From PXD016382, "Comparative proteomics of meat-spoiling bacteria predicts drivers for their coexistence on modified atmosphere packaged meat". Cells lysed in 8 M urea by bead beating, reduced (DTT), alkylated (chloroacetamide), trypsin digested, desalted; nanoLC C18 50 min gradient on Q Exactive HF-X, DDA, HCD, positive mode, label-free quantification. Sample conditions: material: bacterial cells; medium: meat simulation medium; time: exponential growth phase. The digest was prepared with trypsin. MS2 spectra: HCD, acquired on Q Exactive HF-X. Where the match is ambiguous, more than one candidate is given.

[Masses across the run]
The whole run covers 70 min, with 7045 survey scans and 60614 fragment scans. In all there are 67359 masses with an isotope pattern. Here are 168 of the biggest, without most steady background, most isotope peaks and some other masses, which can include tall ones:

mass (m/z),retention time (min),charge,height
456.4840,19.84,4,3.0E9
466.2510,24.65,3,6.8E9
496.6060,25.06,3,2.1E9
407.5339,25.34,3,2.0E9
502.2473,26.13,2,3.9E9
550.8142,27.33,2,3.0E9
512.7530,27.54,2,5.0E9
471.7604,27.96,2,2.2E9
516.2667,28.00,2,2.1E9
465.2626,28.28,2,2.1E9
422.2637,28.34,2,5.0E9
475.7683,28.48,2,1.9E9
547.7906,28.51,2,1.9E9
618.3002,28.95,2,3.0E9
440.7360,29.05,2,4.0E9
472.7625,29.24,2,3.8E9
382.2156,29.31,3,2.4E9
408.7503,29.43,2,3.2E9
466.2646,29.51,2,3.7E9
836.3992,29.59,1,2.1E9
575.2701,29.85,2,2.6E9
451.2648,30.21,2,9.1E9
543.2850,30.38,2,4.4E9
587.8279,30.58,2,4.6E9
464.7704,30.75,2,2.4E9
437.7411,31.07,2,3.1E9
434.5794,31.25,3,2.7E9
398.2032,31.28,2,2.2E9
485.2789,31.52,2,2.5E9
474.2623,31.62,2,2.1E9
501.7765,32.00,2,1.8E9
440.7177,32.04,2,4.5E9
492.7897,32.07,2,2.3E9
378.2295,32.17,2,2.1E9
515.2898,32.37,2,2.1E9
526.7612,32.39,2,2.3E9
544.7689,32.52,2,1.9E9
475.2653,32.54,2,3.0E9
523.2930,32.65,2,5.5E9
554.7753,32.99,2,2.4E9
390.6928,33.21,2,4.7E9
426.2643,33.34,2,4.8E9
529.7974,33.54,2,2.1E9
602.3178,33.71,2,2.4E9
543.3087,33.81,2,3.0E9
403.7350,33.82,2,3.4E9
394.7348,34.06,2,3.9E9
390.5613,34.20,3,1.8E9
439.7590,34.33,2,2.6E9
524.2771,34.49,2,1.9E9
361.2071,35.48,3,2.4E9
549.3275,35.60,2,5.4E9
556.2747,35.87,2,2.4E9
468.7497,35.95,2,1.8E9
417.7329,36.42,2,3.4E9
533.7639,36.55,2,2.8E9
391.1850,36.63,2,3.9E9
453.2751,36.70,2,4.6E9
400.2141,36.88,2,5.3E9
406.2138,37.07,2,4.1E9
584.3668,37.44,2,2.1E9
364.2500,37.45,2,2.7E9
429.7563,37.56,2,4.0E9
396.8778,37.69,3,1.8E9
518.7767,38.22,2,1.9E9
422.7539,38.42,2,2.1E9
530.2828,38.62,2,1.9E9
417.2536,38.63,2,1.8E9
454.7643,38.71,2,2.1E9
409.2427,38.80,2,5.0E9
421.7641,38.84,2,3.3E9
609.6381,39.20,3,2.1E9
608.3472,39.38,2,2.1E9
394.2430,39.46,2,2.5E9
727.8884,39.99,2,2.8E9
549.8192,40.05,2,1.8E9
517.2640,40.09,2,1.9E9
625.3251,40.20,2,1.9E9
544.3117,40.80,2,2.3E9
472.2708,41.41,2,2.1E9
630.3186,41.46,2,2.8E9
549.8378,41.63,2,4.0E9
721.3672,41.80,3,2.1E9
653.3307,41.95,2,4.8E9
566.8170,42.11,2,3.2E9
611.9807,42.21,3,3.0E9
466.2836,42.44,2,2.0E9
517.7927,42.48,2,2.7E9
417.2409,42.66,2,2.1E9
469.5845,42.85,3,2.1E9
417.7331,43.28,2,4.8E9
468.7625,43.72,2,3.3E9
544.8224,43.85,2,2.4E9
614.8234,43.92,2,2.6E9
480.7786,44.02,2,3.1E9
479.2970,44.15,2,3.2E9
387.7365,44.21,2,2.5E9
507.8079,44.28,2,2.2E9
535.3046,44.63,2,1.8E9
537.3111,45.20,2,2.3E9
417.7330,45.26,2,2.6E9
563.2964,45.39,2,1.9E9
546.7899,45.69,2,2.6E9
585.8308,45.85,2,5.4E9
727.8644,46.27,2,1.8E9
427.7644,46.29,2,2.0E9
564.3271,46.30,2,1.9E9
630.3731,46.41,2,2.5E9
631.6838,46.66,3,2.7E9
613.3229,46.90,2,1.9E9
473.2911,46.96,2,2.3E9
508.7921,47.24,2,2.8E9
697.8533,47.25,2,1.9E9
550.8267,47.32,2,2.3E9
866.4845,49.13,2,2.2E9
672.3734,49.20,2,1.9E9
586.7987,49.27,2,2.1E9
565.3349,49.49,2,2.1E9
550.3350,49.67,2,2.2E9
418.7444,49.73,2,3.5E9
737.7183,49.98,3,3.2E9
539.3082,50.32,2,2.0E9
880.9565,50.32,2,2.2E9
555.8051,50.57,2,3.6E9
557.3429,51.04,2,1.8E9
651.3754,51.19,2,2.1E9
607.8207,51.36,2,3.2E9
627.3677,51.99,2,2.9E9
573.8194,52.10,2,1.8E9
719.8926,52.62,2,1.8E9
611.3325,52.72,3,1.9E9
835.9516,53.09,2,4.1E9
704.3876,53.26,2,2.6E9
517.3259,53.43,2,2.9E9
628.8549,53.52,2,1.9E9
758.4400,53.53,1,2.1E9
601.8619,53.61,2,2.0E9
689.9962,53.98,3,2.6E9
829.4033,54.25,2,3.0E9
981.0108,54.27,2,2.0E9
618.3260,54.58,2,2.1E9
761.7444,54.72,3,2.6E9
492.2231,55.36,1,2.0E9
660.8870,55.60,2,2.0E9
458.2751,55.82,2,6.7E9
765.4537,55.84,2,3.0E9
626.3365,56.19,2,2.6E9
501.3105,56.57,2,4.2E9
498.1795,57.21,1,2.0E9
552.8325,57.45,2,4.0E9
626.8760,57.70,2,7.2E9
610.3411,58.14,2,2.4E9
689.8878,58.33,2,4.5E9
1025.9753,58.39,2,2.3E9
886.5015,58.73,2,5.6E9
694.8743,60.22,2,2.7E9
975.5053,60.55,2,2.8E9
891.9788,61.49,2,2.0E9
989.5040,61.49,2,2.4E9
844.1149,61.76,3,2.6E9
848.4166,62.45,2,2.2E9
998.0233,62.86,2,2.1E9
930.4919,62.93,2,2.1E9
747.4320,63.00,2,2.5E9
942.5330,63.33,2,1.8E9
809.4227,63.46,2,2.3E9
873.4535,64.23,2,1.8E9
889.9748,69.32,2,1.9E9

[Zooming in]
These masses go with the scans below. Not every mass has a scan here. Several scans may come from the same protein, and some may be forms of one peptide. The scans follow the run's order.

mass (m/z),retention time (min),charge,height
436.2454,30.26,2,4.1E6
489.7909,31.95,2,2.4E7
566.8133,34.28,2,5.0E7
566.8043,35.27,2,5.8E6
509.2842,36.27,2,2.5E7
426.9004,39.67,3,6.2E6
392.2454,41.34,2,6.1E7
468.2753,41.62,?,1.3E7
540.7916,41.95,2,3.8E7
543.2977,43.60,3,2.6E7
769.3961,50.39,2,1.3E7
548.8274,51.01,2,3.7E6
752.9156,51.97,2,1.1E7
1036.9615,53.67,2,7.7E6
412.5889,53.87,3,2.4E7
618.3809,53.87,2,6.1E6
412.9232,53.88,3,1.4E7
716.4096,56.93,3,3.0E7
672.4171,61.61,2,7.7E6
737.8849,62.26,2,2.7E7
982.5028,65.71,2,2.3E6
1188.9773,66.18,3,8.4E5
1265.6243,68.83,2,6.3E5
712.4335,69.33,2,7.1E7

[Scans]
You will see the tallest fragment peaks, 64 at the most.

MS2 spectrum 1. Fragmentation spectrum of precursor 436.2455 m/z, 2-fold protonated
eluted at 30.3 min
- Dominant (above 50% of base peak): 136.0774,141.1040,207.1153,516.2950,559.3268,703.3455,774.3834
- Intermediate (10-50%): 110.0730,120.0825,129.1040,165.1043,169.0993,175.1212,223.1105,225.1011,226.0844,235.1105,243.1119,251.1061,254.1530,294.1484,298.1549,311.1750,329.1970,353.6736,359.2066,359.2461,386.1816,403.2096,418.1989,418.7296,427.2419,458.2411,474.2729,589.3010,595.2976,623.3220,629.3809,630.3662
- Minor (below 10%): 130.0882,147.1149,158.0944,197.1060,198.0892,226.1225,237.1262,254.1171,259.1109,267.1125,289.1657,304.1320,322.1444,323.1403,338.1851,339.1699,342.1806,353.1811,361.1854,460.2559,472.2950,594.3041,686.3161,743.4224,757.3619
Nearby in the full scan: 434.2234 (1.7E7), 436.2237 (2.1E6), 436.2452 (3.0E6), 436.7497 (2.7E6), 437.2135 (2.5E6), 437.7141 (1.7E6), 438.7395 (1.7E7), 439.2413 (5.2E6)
Labelled peaks:
m/z 175.1212: y1 +R
m/z 289.1657: y2 +N
m/z 403.2096: y3 +N
m/z 516.2950: y4 +L
m/z 629.3809: y5 +I
m/z 743.4224: y6 +N
m/z 243.1119: b2 +QN
m/z 158.0944: y1-17
m/z 386.1816: y3-17
m/z 225.1011: b2-18
m/z 226.0844: b2-17
m/z 338.1851: b3-18
m/z 339.1699: b3-17
m/z 427.2419: precursor-18^2+
m/z 342.1806: internal LNN
Putative IDs:
1. QNILNNR | 0.99

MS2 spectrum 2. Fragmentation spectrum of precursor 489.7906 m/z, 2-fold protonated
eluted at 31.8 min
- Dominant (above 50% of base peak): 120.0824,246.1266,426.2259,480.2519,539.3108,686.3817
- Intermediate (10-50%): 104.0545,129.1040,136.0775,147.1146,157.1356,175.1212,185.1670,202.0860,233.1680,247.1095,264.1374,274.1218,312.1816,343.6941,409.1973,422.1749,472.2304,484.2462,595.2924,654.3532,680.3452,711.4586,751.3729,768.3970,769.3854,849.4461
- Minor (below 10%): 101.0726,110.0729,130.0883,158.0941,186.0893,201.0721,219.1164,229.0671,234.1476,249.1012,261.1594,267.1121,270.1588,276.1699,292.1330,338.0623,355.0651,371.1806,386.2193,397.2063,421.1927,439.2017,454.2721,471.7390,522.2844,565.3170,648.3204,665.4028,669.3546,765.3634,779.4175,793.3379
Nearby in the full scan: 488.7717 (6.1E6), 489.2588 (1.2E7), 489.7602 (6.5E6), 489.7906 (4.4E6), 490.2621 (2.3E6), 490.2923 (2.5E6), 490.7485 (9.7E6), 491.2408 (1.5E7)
Labelled peaks:
m/z 147.1146: y1 +K
m/z 454.2721: y7^2+
m/z 186.0893: b2 +AN
m/z 129.1040: y1-18
m/z 130.0883: y1-17
m/z 158.0941: a2
m/z 136.0775: Imm-Y
Putative IDs:
1. ANKYEIIK | 0.85

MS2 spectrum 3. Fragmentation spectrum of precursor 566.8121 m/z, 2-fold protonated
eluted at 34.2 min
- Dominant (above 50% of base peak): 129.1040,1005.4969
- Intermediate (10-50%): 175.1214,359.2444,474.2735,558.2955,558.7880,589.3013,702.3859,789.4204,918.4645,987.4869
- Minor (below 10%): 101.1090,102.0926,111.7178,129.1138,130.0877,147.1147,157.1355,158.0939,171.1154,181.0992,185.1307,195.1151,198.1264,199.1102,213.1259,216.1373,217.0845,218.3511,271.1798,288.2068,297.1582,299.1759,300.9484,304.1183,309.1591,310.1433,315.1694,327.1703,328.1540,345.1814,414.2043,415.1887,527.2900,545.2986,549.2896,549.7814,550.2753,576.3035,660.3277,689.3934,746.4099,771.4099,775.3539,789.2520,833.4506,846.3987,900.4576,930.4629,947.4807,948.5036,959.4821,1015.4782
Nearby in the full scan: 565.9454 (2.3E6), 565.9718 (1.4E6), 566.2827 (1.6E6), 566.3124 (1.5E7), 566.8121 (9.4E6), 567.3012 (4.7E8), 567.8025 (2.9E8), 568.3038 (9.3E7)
Labelled peaks:
m/z 147.1147: y1 +K
m/z 576.3035: y5
m/z 689.3934: y6 +I
m/z 746.4099: y7 +G
m/z 833.4506: y8 +S
m/z 947.4807: y9 +N
m/z 185.1307: b2 +AL
m/z 299.1759: b3 +N
m/z 129.1040: y1-18
m/z 130.0877: y1-17
m/z 558.2955: y5-18
m/z 930.4629: y9-17
m/z 157.1355: a2
m/z 271.1798: a3
m/z 101.1090: Imm-K
Putative IDs:
1. ALNSGISDQVK at M+1 | 0.90

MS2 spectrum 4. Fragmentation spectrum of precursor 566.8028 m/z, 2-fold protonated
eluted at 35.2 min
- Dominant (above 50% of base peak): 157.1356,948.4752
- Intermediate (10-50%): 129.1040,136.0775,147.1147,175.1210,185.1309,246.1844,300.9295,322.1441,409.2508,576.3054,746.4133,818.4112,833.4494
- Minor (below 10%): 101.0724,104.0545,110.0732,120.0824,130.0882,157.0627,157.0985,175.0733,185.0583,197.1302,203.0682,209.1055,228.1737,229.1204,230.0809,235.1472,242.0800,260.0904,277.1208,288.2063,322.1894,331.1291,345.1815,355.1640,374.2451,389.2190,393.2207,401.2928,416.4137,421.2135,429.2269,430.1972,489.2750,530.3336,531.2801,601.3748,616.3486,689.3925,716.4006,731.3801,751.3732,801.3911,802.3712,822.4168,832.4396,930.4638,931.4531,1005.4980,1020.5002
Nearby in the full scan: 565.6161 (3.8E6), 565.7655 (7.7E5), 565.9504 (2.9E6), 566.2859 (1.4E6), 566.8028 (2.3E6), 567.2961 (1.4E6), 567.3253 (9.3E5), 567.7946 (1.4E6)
Labelled peaks:
m/z 147.1147: y1 +K
m/z 246.1844: y2 +V
m/z 374.2451: y3 +Q
m/z 489.2750: y4 +D
m/z 576.3054: y5 +S
m/z 689.3925: y6 +I
m/z 746.4133: y7 +G
m/z 833.4494: y8 +S
m/z 948.4752: y9 +N(+0.98)
m/z 531.2801: y10^2+ +L
m/z 185.1309: b2 +AL
m/z 129.1040: y1-18
m/z 130.0882: y1-17
m/z 228.1737: y2-18
m/z 930.4638: y9-18
m/z 931.4531: y9-17
m/z 157.1356: a2
m/z 175.0733: internal N(+0.98)S-28
m/z 185.0583: internal N(+0.98)S-18
m/z 203.0682: internal N(+0.98)S
m/z 229.1204: internal LN(+0.98)
m/z 242.0800: internal N(+0.98)SG-18
m/z 260.0904: internal N(+0.98)SG
m/z 331.1291: internal SDQ
m/z 345.1815: internal SGIS
m/z 430.1972: internal SDQV
m/z 101.0724: Imm-Q
Putative IDs:
1. ALN(+0.98)SGISDQVK | 0.99

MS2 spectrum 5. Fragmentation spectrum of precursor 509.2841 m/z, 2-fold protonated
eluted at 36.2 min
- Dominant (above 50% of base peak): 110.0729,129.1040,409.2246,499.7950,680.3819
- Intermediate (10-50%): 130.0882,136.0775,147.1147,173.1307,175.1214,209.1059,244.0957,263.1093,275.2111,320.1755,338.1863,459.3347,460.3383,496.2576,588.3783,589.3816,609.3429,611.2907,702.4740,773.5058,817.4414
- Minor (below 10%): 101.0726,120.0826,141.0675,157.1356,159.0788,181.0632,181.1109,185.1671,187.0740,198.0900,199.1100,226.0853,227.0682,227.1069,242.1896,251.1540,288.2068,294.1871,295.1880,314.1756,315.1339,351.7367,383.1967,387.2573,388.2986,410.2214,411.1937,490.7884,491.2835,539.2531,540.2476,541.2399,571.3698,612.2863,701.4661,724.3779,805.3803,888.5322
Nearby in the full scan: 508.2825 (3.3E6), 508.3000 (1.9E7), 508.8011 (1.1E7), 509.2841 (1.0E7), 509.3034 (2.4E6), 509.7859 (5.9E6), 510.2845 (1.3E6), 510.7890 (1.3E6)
Labelled peaks:
m/z 175.1214: y1 +R
m/z 496.2576: y4 +SSF
m/z 680.3819: y6 +AI
m/z 817.4414: y7 +H
m/z 338.1863: b3 +SLH
m/z 409.2246: b4 +A
m/z 609.3429: b6 +IS
m/z 320.1755: b3-18
m/z 173.1307: a2
m/z 110.0729: Imm-H
m/z 120.0826: Imm-F
Putative IDs:
1. SLHAISSFR | 0.99

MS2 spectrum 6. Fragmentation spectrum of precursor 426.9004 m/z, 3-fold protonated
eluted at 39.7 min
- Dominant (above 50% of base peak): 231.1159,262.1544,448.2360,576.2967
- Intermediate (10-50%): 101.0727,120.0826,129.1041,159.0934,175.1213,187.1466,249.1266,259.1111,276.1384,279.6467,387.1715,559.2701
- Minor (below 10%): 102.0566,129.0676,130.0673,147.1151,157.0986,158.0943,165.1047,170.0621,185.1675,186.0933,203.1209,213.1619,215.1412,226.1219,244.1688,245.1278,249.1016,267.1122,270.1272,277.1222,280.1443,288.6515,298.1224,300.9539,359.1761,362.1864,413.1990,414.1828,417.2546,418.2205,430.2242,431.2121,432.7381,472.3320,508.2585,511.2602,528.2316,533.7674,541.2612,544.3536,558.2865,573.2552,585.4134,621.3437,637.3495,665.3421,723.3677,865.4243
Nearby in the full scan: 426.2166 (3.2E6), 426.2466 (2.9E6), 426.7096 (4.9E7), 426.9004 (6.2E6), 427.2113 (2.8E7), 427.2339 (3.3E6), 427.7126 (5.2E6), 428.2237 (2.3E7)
Labelled peaks:
m/z 175.1213: y1 +R
m/z 508.2585: y4 +AFD
m/z 621.3437: y5 +L
m/z 432.7381: y7^2+ +DK
m/z 533.7674: y9^2+ +SD
m/z 213.1619: b2 +LV
m/z 158.0943: y1-17
m/z 185.1675: a2
m/z 120.0826: Imm-F
Putative IDs:
1. LVSDDKLAFDR | 0.90

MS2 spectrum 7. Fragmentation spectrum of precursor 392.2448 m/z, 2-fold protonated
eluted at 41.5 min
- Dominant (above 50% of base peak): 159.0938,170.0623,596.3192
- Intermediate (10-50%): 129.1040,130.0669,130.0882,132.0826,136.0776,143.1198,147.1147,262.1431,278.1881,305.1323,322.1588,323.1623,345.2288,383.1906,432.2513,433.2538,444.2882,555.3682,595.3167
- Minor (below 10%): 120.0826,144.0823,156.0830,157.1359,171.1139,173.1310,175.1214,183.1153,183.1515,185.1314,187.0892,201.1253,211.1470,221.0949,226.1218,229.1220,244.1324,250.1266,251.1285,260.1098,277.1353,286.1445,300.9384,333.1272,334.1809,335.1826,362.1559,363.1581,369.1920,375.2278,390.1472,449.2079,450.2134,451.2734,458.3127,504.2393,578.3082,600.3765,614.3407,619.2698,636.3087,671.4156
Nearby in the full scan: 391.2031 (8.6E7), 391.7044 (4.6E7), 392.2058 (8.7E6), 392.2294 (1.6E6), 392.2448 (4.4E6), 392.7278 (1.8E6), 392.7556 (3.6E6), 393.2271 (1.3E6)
Labelled peaks: none made
Putative IDs: no reliable match

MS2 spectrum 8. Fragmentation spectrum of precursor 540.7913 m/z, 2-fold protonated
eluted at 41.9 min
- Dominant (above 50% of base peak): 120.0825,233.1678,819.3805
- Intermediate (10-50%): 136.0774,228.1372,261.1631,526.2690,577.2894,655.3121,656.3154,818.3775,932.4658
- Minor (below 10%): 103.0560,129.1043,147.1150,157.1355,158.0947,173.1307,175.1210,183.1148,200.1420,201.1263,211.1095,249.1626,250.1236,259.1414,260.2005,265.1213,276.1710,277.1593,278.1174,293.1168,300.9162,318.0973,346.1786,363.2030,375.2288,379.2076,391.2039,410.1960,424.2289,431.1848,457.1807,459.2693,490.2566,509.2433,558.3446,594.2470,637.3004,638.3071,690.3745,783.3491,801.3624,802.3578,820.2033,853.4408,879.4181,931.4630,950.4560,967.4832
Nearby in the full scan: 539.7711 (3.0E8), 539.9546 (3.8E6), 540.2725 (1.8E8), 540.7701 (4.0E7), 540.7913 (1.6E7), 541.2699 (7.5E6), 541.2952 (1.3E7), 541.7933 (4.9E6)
Labelled peaks:
m/z 147.1150: y1 +K
m/z 260.2005: y2 +I
m/z 375.2288: y3 +D
m/z 490.2566: y4 +D
m/z 577.2894: y5 +S
m/z 690.3745: y6 +I
m/z 853.4408: y7 +Y
m/z 967.4832: y8 +N
m/z 228.1372: b2 +IN
m/z 391.2039: b3 +Y
m/z 129.1043: y1-18
m/z 950.4560: y8-17
m/z 211.1095: b2-17
m/z 200.1420: a2
m/z 363.2030: a3
m/z 136.0774: Imm-Y
Putative IDs:
1. INYISDDIK | 0.99
Probable second peptide in the scan: FLYEYSTR [z=2] - y1 175.1210, b2 261.1631, y2 276.1710, b3 424.2289, y4 526.2690, y5 655.3121, y6 818.3775, y7 931.4630

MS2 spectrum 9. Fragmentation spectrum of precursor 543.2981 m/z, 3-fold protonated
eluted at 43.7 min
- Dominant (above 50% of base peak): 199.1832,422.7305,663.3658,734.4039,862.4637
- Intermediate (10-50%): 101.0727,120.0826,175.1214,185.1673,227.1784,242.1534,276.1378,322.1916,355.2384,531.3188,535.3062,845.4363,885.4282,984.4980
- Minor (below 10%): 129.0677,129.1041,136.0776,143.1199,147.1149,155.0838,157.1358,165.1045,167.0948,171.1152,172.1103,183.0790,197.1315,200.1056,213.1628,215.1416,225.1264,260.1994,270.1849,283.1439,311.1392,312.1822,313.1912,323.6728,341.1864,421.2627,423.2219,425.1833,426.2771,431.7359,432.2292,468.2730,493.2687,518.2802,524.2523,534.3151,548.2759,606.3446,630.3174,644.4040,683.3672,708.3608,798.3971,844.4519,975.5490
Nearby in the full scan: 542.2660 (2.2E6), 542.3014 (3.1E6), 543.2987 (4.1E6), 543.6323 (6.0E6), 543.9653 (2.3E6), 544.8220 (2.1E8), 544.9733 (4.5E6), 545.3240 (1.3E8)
Labelled peaks:
m/z 175.1214: y1 +R
m/z 312.1822: y2 +H
m/z 468.2730: y4 +GV
m/z 683.3672: y6 +SQ
m/z 798.3971: y7 +D
m/z 885.4282: y8 +S
m/z 984.4980: y9 +V
m/z 630.3174: y11^2+ +FQ
m/z 708.3608: y13^2+ +GV
m/z 213.1628: b2 +IV
m/z 270.1849: b3 +G
m/z 185.1673: a2
m/z 101.0727: Imm-Q
m/z 120.0826: Imm-F
Putative IDs:
1. IVGVFQVSDSQGVHR | 0.90

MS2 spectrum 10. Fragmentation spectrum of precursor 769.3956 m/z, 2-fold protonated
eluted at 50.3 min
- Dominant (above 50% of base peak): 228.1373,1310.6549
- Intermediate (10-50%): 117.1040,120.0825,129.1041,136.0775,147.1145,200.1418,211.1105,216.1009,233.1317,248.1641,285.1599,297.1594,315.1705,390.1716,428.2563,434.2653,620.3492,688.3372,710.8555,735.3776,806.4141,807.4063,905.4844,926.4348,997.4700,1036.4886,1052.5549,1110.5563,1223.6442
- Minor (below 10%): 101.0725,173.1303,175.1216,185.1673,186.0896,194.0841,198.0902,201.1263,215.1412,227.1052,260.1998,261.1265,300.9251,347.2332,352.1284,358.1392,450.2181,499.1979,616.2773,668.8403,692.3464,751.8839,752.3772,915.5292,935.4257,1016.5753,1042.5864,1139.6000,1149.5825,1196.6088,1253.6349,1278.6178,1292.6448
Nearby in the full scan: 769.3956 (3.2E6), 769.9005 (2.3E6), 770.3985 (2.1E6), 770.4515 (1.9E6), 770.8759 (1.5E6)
Labelled peaks:
m/z 147.1145: y1 +K
m/z 248.1641: y2 +T
m/z 347.2332: y3 +V
m/z 434.2653: y4 +S
m/z 620.3492: y5 +W
m/z 735.3776: y6 +D
m/z 806.4141: y7 +A
m/z 905.4844: y8 +V
m/z 1052.5549: y9 +F
m/z 1196.6088: y11 +GS
m/z 1253.6349: y12 +G
m/z 1310.6549: y13 +G
m/z 228.1373: b2 +VQ
m/z 285.1599: b3 +G
m/z 129.1041: y1-18
m/z 1292.6448: y13-18
m/z 710.8555: y14-18^2+
m/z 211.1105: b2-17
m/z 616.2773: b7-17
m/z 200.1418: a2
m/z 173.1303: internal VT-28
m/z 186.0896: internal QG
m/z 201.1263: internal VT
m/z 101.0725: Imm-Q
m/z 120.0825: Imm-F
Putative IDs:
1. VQGGGSFVADWSVTK | 0.99

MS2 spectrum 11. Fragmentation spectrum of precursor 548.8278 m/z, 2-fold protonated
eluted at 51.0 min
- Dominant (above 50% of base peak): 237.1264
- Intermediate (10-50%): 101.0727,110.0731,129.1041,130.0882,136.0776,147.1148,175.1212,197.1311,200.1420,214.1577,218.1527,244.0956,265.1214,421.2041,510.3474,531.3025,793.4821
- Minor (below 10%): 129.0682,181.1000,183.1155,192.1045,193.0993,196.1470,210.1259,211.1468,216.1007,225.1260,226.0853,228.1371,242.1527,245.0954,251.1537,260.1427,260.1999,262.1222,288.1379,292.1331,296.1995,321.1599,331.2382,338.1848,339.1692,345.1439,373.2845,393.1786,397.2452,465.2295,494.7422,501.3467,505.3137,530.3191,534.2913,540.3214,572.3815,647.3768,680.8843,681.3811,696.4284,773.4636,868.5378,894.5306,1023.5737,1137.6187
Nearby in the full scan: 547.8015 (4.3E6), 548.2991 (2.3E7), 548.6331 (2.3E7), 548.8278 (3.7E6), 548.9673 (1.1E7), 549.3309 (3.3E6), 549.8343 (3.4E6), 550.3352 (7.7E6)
Labelled peaks:
m/z 147.1148: y1 +K
m/z 218.1527: y2 +A
m/z 331.2382: y3 +L
m/z 501.3467: y5 +GL
m/z 265.1214: b2 +TY
m/z 129.1041: y1-18
m/z 130.0882: y1-17
m/z 200.1420: y2-18
m/z 237.1264: a2
m/z 540.3214: precursor-17^2+
m/z 136.0776: Imm-Y
Putative IDs:
1. TYAFIGLLAK | 0.90

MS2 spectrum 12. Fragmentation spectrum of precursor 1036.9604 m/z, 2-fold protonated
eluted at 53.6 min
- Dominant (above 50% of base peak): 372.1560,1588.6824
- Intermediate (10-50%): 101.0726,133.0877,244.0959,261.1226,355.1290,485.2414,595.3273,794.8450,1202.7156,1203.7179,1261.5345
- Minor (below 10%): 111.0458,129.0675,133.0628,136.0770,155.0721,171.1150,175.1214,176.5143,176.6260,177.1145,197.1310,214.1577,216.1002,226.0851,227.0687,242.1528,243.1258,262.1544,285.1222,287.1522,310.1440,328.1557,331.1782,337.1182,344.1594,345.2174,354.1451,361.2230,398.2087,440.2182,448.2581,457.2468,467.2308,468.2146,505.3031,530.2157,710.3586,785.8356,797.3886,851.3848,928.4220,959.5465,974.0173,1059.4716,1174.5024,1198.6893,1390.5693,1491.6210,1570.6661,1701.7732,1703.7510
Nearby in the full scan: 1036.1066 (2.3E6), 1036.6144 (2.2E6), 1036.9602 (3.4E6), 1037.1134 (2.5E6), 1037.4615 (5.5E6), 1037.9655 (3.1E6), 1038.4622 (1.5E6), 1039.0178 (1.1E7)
Labelled peaks:
m/z 175.1214: y1 +R
m/z 262.1544: y2 +S
m/z 361.2230: y3 +V
m/z 448.2581: y4 +S
m/z 595.3273: y5 +F
m/z 710.3586: y6 +D
m/z 797.3886: y7 +S
m/z 1059.4716: y9 +MM
m/z 1174.5024: y10 +D
m/z 1261.5345: y11 +S
m/z 1390.5693: y12 +E
m/z 1491.6210: y13 +T
m/z 1588.6824: y14 +P
m/z 794.8450: y14^2+
m/z 1701.7732: y15 +L
m/z 851.3848: y15^2+
m/z 244.0959: b2 +DQ
m/z 372.1560: b3 +Q
m/z 485.2414: b4 +L
m/z 1570.6661: y14-18
m/z 785.8356: y14-18^2+
m/z 226.0851: b2-18
m/z 227.0687: b2-17
m/z 354.1451: b3-18
m/z 355.1290: b3-17
m/z 467.2308: b4-18
m/z 468.2146: b4-17
m/z 216.1002: a2
m/z 344.1594: a3
m/z 457.2468: a4
m/z 214.1577: internal QL-28
m/z 242.1528: internal QL
m/z 310.1440: internal PTE-18
m/z 328.1557: internal PTE
m/z 530.2157: internal PTESD
m/z 101.0726: Imm-Q
Putative IDs:
1. DQQLPTESDMMSDFSVSR | 0.99

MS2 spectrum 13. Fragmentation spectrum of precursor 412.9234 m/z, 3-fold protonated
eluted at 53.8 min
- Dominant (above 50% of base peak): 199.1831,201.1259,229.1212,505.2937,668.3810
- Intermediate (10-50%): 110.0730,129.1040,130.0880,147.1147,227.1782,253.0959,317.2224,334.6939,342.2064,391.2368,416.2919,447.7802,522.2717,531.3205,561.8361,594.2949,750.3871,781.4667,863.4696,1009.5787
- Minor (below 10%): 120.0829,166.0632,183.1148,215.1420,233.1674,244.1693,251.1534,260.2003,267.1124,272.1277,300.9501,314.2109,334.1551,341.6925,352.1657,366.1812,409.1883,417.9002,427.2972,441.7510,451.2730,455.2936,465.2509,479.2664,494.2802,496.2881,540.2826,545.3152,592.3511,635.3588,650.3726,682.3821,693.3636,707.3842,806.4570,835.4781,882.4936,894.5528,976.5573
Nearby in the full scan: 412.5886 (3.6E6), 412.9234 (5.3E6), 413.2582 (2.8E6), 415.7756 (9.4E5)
Labelled peaks:
m/z 147.1147: y1 +K
m/z 260.2003: y2 +L
m/z 317.2224: y3 +G
m/z 416.2919: y4 +V
m/z 531.3205: y5 +D
m/z 668.3810: y6 +H
m/z 334.6939: y6^2+
m/z 781.4667: y7 +I
m/z 391.2368: y7^2+
m/z 894.5528: y8 +L
m/z 447.7802: y8^2+
m/z 1009.5787: y9 +D
m/z 505.2937: y9^2+
m/z 561.8361: y10^2+ +I
m/z 227.1782: b2 +II
m/z 342.2064: b3 +D
m/z 455.2936: b4 +L
m/z 976.5573: b9
m/z 129.1040: y1-18
m/z 130.0880: y1-17
m/z 650.3726: y6-18
m/z 496.2881: y9-18^2+
m/z 199.1831: a2
m/z 314.2109: a3
m/z 427.2972: a4
m/z 201.1259: internal ID-28
m/z 229.1212: internal ID
m/z 251.1534: internal IH
m/z 253.0959: internal HD
m/z 272.1277: internal DVG
m/z 352.1657: internal HDV
m/z 366.1812: internal IHD
m/z 409.1883: internal HDVG
m/z 465.2509: internal IHDV
m/z 479.2664: internal DLIH
m/z 110.0730: Imm-H
Putative IDs:
1. IIDLIHDVGLK at M+1 | 0.99

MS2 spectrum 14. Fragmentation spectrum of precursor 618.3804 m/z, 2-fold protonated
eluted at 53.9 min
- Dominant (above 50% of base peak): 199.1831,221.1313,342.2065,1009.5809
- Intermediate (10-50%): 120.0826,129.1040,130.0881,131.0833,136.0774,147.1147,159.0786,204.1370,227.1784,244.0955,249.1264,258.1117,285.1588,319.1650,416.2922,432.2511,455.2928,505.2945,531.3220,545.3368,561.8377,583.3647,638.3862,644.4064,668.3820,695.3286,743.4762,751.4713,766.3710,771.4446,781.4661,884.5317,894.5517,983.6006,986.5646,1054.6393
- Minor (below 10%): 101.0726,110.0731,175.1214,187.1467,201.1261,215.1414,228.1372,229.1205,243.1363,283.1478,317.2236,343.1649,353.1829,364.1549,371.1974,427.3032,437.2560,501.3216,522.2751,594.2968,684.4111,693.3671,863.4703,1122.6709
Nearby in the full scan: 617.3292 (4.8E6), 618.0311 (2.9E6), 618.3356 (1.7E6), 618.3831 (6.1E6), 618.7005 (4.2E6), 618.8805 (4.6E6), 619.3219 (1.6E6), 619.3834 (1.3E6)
Labelled peaks:
m/z 147.1147: y1 +K
m/z 317.2236: y3 +GL
m/z 416.2922: y4 +V
m/z 531.3220: y5 +D
m/z 668.3820: y6 +H
m/z 781.4661: y7 +I
m/z 894.5517: y8 +L
m/z 1009.5809: y9 +D
m/z 505.2945: y9^2+
m/z 1122.6709: y10 +I
m/z 561.8377: y10^2+
m/z 227.1784: b2 +II
m/z 342.2065: b3 +D
m/z 455.2928: b4 +L
m/z 129.1040: y1-18
m/z 130.0881: y1-17
m/z 199.1831: a2
m/z 110.0731: Imm-H
Putative IDs:
1. IIDLIHDVGLK | 0.99
Probable second peptide in the scan: SALNGLELAVLSTPPNKK [z=3] - b2 159.0786, y5 583.3647, y6 684.4111, y7 771.4446, y8 884.5317, y9 983.6006, y10 1054.6393

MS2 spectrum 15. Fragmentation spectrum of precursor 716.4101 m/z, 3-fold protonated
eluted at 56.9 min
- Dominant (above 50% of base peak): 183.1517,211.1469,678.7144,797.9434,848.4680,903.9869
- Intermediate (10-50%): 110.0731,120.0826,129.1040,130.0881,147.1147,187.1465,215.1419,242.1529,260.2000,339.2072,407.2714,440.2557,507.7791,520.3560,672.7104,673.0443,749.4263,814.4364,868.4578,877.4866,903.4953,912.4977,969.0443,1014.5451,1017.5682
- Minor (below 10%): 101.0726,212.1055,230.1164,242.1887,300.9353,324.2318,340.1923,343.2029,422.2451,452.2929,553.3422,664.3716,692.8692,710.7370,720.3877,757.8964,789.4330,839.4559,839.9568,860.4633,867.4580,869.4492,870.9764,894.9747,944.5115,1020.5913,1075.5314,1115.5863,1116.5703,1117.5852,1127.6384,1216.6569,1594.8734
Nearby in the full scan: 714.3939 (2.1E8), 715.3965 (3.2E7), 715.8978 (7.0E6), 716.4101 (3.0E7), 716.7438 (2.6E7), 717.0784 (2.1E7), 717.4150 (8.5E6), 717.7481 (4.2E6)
Labelled peaks: none made
Putative IDs: no peptide assigned

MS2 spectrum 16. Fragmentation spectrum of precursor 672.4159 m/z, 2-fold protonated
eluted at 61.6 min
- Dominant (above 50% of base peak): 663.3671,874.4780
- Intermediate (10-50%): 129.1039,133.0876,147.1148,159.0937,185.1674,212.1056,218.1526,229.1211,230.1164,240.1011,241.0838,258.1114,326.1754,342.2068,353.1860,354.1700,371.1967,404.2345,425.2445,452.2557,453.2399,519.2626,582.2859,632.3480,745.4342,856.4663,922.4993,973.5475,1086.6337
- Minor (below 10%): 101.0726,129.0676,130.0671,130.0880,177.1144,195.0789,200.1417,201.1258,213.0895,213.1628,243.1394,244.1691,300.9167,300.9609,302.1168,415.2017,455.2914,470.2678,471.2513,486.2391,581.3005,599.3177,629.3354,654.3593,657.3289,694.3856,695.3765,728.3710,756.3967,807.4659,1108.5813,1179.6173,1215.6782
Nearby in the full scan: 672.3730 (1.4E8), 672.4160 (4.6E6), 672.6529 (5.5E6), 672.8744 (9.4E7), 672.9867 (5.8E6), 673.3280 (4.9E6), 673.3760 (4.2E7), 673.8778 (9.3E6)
Labelled peaks: none made
Putative IDs: no peptide assigned

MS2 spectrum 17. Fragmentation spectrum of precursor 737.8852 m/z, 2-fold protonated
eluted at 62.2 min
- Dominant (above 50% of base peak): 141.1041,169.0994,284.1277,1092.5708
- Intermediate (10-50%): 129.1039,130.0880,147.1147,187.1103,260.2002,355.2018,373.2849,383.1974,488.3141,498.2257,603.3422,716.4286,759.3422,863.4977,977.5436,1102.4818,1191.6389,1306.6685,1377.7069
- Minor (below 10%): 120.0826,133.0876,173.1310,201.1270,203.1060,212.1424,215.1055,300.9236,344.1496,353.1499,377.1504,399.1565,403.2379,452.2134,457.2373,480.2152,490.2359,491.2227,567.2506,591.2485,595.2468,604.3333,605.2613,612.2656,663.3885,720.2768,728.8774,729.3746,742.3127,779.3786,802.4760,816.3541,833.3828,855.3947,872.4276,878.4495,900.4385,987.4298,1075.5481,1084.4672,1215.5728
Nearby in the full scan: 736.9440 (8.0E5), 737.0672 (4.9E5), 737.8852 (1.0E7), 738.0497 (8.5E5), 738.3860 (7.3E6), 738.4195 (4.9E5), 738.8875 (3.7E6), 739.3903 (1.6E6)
Labelled peaks:
m/z 147.1147: y1 +K
m/z 260.2002: y2 +L
m/z 373.2849: y3 +I
m/z 488.3141: y4 +D
m/z 603.3422: y5 +D
m/z 872.4276: b8
m/z 1102.4818: b10 +DD
m/z 1215.5728: b11 +I
m/z 129.1039: y1-18
m/z 130.0880: y1-17
m/z 855.3947: b8-17
m/z 1084.4672: b10-18
m/z 728.8774: precursor-18^2+
m/z 729.3746: precursor-17^2+
Putative IDs:
1. LKDESNANDDILK | 0.90
Probable second peptide in the scan: LGEHNIDVLEGNEQFINAAK [z=3] - y4 403.2379, y6 663.3885, b7 779.3786, b8 878.4495

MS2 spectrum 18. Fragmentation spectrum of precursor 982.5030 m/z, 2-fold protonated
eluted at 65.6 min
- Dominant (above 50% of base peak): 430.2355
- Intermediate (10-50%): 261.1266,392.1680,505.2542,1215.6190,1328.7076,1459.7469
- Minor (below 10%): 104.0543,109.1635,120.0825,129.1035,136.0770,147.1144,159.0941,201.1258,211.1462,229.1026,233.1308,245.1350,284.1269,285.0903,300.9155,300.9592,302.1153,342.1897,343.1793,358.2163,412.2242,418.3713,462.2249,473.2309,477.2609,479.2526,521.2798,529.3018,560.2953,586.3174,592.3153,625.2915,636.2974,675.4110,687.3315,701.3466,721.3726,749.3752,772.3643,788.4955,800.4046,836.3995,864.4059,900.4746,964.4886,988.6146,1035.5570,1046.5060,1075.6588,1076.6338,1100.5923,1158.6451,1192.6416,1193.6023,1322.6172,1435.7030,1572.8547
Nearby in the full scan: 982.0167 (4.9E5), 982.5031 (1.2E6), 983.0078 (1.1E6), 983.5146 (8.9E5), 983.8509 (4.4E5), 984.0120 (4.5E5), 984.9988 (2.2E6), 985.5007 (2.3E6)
Labelled peaks:
m/z 147.1144: y1 +K
m/z 430.2355: y4 +PGE
m/z 529.3018: y5 +V
m/z 900.4746: y8 +EEL
m/z 1100.5923: y10 +TV
m/z 1215.6190: y11 +D
m/z 1328.7076: y12 +L
m/z 1459.7469: y13 +M
m/z 1572.8547: y14 +L
m/z 261.1266: b2 +YP
m/z 392.1680: b3 +M
m/z 505.2542: b4 +L
m/z 636.2974: b5 +M
m/z 749.3752: b6 +L
m/z 864.4059: b7 +D
m/z 1322.6172: b11
m/z 1435.7030: b12 +L
m/z 129.1035: y1-18
m/z 412.2242: y4-18
m/z 721.3726: y13-18^2+
m/z 1046.5060: b9-18
m/z 233.1308: a2
m/z 477.2609: a4
m/z 201.1258: internal TV
m/z 229.1026: internal PM
m/z 245.1350: internal ML
m/z 284.1269: internal PGE
m/z 342.1897: internal PML
m/z 473.2309: internal PMLM
m/z 586.3174: internal PMLML
m/z 701.3466: internal PMLMLD
m/z 104.0543: Imm-M
m/z 136.0770: Imm-Y
Putative IDs:
1. YPMLMLDTVEELVPGEK | 0.99

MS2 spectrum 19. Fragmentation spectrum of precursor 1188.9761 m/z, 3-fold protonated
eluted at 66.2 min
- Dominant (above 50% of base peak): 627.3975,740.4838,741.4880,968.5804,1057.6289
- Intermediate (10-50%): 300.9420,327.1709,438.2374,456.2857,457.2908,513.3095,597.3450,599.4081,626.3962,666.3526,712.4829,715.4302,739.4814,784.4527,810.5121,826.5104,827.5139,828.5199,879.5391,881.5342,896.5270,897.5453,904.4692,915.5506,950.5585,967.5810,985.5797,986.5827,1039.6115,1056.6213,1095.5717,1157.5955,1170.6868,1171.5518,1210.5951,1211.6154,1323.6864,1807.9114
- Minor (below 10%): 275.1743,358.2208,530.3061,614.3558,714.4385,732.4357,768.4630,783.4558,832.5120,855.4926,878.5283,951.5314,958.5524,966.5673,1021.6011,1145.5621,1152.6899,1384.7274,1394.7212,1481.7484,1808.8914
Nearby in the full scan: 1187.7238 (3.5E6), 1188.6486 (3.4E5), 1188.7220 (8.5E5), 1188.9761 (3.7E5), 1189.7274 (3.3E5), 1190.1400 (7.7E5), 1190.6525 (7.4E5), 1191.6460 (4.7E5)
Labelled peaks:
m/z 275.1743: y2 +QK
m/z 438.2374: y3 +Y
m/z 666.3526: y5 +DL
m/z 1095.5717: y9
m/z 1210.5951: y10 +D
m/z 1323.6864: y11 +L
m/z 1394.7212: y12 +A
m/z 1481.7484: y13 +S
m/z 1807.9114: y16 +PTQ
m/z 904.4692: y16^2+
m/z 614.3558: b6
Putative IDs:
1. TALTNLM(+15.99)GQNLGGLIIEPTQSALDTTNIDLYQK at M+2 | 0.80
2. TALTNLM(+15.99)GQN(+0.98)LGGLIIEPTQSALDTTNIDLYQK at M+1 | 0.05

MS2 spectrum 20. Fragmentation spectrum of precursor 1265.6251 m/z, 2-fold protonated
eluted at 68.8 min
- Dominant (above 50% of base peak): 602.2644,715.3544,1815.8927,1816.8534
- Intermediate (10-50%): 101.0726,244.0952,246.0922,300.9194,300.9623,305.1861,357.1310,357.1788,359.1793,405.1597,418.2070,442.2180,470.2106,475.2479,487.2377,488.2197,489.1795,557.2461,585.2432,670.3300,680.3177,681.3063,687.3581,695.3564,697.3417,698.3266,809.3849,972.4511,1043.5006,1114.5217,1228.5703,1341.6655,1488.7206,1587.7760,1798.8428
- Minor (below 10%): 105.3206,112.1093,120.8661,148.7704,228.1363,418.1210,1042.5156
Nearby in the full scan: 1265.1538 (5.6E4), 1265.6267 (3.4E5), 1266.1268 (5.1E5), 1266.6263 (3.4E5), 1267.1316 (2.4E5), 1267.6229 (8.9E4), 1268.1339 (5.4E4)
Labelled peaks:
m/z 305.1861: y3 +GTK
m/z 809.3849: y7
m/z 972.4511: y8 +Y
m/z 1043.5006: y9 +A
m/z 1114.5217: y10 +A
m/z 1228.5703: y11 +N
m/z 1341.6655: y12 +I
m/z 1488.7206: y13 +F
m/z 1587.7760: y14 +V
m/z 1815.8927: y16 +PM
m/z 357.1788: b3 +LDQ
m/z 488.2197: b4 +M
m/z 602.2644: b5 +N
m/z 715.3544: b6 +I
m/z 1042.5156: b9 +PMV
m/z 1798.8428: y16-17
m/z 470.2106: b4-18
m/z 585.2432: b5-17
m/z 697.3417: b6-18
m/z 698.3266: b6-17
m/z 687.3581: a6
m/z 228.1363: internal NI
m/z 244.0952: internal DQ
m/z 246.0922: internal MN
m/z 359.1793: internal MNI
m/z 487.2377: internal QMNI
m/z 489.1795: internal DQMN
m/z 101.0726: Imm-Q
Putative IDs:
1. LDQMNIPMVFINAAYNNFEGTK | 0.99

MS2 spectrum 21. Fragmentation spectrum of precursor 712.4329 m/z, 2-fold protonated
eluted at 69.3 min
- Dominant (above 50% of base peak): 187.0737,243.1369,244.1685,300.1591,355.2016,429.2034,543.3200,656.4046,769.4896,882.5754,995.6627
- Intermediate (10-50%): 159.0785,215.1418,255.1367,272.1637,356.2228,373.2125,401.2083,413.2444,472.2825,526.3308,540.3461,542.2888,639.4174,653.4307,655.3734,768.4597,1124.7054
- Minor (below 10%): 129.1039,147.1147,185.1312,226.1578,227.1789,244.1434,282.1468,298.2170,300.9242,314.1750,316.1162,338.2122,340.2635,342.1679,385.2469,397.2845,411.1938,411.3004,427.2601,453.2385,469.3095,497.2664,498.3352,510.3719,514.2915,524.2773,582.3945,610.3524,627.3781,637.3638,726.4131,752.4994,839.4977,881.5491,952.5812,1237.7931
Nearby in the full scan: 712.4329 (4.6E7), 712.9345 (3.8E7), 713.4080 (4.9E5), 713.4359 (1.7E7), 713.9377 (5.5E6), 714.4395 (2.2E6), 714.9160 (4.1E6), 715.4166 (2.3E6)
Labelled peaks:
m/z 147.1147: y1 +K
m/z 244.1685: y2 +P
m/z 373.2125: y3 +E
m/z 472.2825: y4 +V
m/z 543.3200: y5 +A
m/z 656.4046: y6 +L
m/z 769.4896: y7 +L
m/z 385.2469: y7^2+
m/z 882.5754: y8 +L
m/z 995.6627: y9 +I
m/z 498.3352: y9^2+
m/z 1124.7054: y10 +E
m/z 1237.7931: y11 +L
m/z 187.0737: b2 +DA
m/z 300.1591: b3 +L
m/z 429.2034: b4 +E
m/z 542.2888: b5 +I
m/z 655.3734: b6 +L
m/z 768.4597: b7 +L
m/z 881.5491: b8 +L
m/z 952.5812: b9 +A
m/z 129.1039: y1-18
m/z 226.1578: y2-18
m/z 355.2016: y3-18
m/z 282.1468: b3-18
m/z 411.1938: b4-18
m/z 524.2773: b5-18
m/z 637.3638: b6-18
m/z 159.0785: a2
m/z 272.1637: a3
m/z 401.2083: a4
m/z 514.2915: a5
m/z 627.3781: a6
m/z 185.1312: internal AL
m/z 215.1418: internal LE-28
m/z 227.1789: internal IL
m/z 243.1369: internal LE
m/z 298.2170: internal LLA
m/z 314.1750: internal ALE
m/z 338.2122: internal LEI-18
m/z 340.2635: internal ILL
m/z 356.2228: internal LEI
m/z 397.2845: internal LLAV
m/z 411.3004: internal LLLA
m/z 413.2444: internal LAVE
m/z 427.2601: internal ALEI
m/z 469.3095: internal LEIL
Putative IDs:
1. DALEILLLAVEPK | 0.99

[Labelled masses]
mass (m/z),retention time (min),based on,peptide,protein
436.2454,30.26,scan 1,QNILNNR,Uncharacterized protein (A0A9Q3XU65)
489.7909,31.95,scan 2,ANKYEIIK,GntR family transcriptional regulator (A0AB35G1N4)
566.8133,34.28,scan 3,ALNSGISDQVK at M+1,Glucose transporter (A0A9Q3SZB7)
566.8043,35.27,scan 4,ALN(+0.98)SGISDQVK,Glucose transporter (A0A9Q3SZB7)
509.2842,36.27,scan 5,SLHAISSFR,Uncharacterized protein (A0A9Q3XU65)
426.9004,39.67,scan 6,LVSDDKLAFDR,GntR family transcriptional regulator (A0AB35G1N4)
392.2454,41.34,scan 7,unknown,-
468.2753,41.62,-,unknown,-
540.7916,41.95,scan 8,INYISDDIK,Glucose transporter (A0A9Q3SZB7)
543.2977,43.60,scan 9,IVGVFQVSDSQGVHR,GntR family transcriptional regulator (A0AB35G1N4)
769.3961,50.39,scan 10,VQGGGSFVADWSVTK,GntR family transcriptional regulator (A0AB35G1N4)
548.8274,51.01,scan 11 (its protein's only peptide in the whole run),TYAFIGLLAK,Spermidine Putrescine ABC transporter permease component PotB (TC 3.A.1.11.1) (A0ABP2B9M1) (rests on one peptide)
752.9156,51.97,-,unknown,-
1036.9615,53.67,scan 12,DQQLPTESDMMSDFSVSR,GntR family transcriptional regulator (A0AB35G1N4)
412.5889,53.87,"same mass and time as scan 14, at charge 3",IIDLIHDVGLK,GntR family transcriptional regulator (A0AB35G1N4)
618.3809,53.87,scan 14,IIDLIHDVGLK,GntR family transcriptional regulator (A0AB35G1N4)
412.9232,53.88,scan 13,IIDLIHDVGLK at M+1,GntR family transcriptional regulator (A0AB35G1N4)
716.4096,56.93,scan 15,unknown,-
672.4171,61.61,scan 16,unknown,-
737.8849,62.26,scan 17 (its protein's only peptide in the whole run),LKDESNANDDILK,PTS system sucrose-specific EIIBCA component (A0AAW8R8N1) (rests on one peptide)
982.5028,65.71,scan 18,YPMLMLDTVEELVPGEK,fabZ
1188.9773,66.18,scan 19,TALTNLM(+15.99)GQNLGGLIIEPTQSALDTTNIDLYQK at M+2 (uncertain),GntR family transcriptional regulator (A0AB35G1N4)
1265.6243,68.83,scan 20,LDQMNIPMVFINAAYNNFEGTK,GntR family transcriptional regulator (A0AB35G1N4)
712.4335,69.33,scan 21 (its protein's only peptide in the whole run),DALEILLLAVEPK,Uncharacterized protein (A0ABP2AZ52) (rests on one peptide)

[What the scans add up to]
- Scans 1 and 5: 2 peptides of Uncharacterized protein (C122C_1216, A0A9Q3XU65). These scans cover residues 23-38 of its 144 residues.
- Scans 2, 6, 9, 10, 12, 13, 14, 19 and 20: 8 peptides of GntR family transcriptional regulator (KII88_08210, A0AB35G1N4). These scans cover residues 2-9, 24-41, 60-74, 127-192, 205-219 and 280-290 of its 359 residues.
- Scans 3, 4 and 8: 2 peptides of Glucose transporter (C122C_0842, A0A9Q3SZB7). These scans cover residues 145-155 and 186-194 of its 320 residues.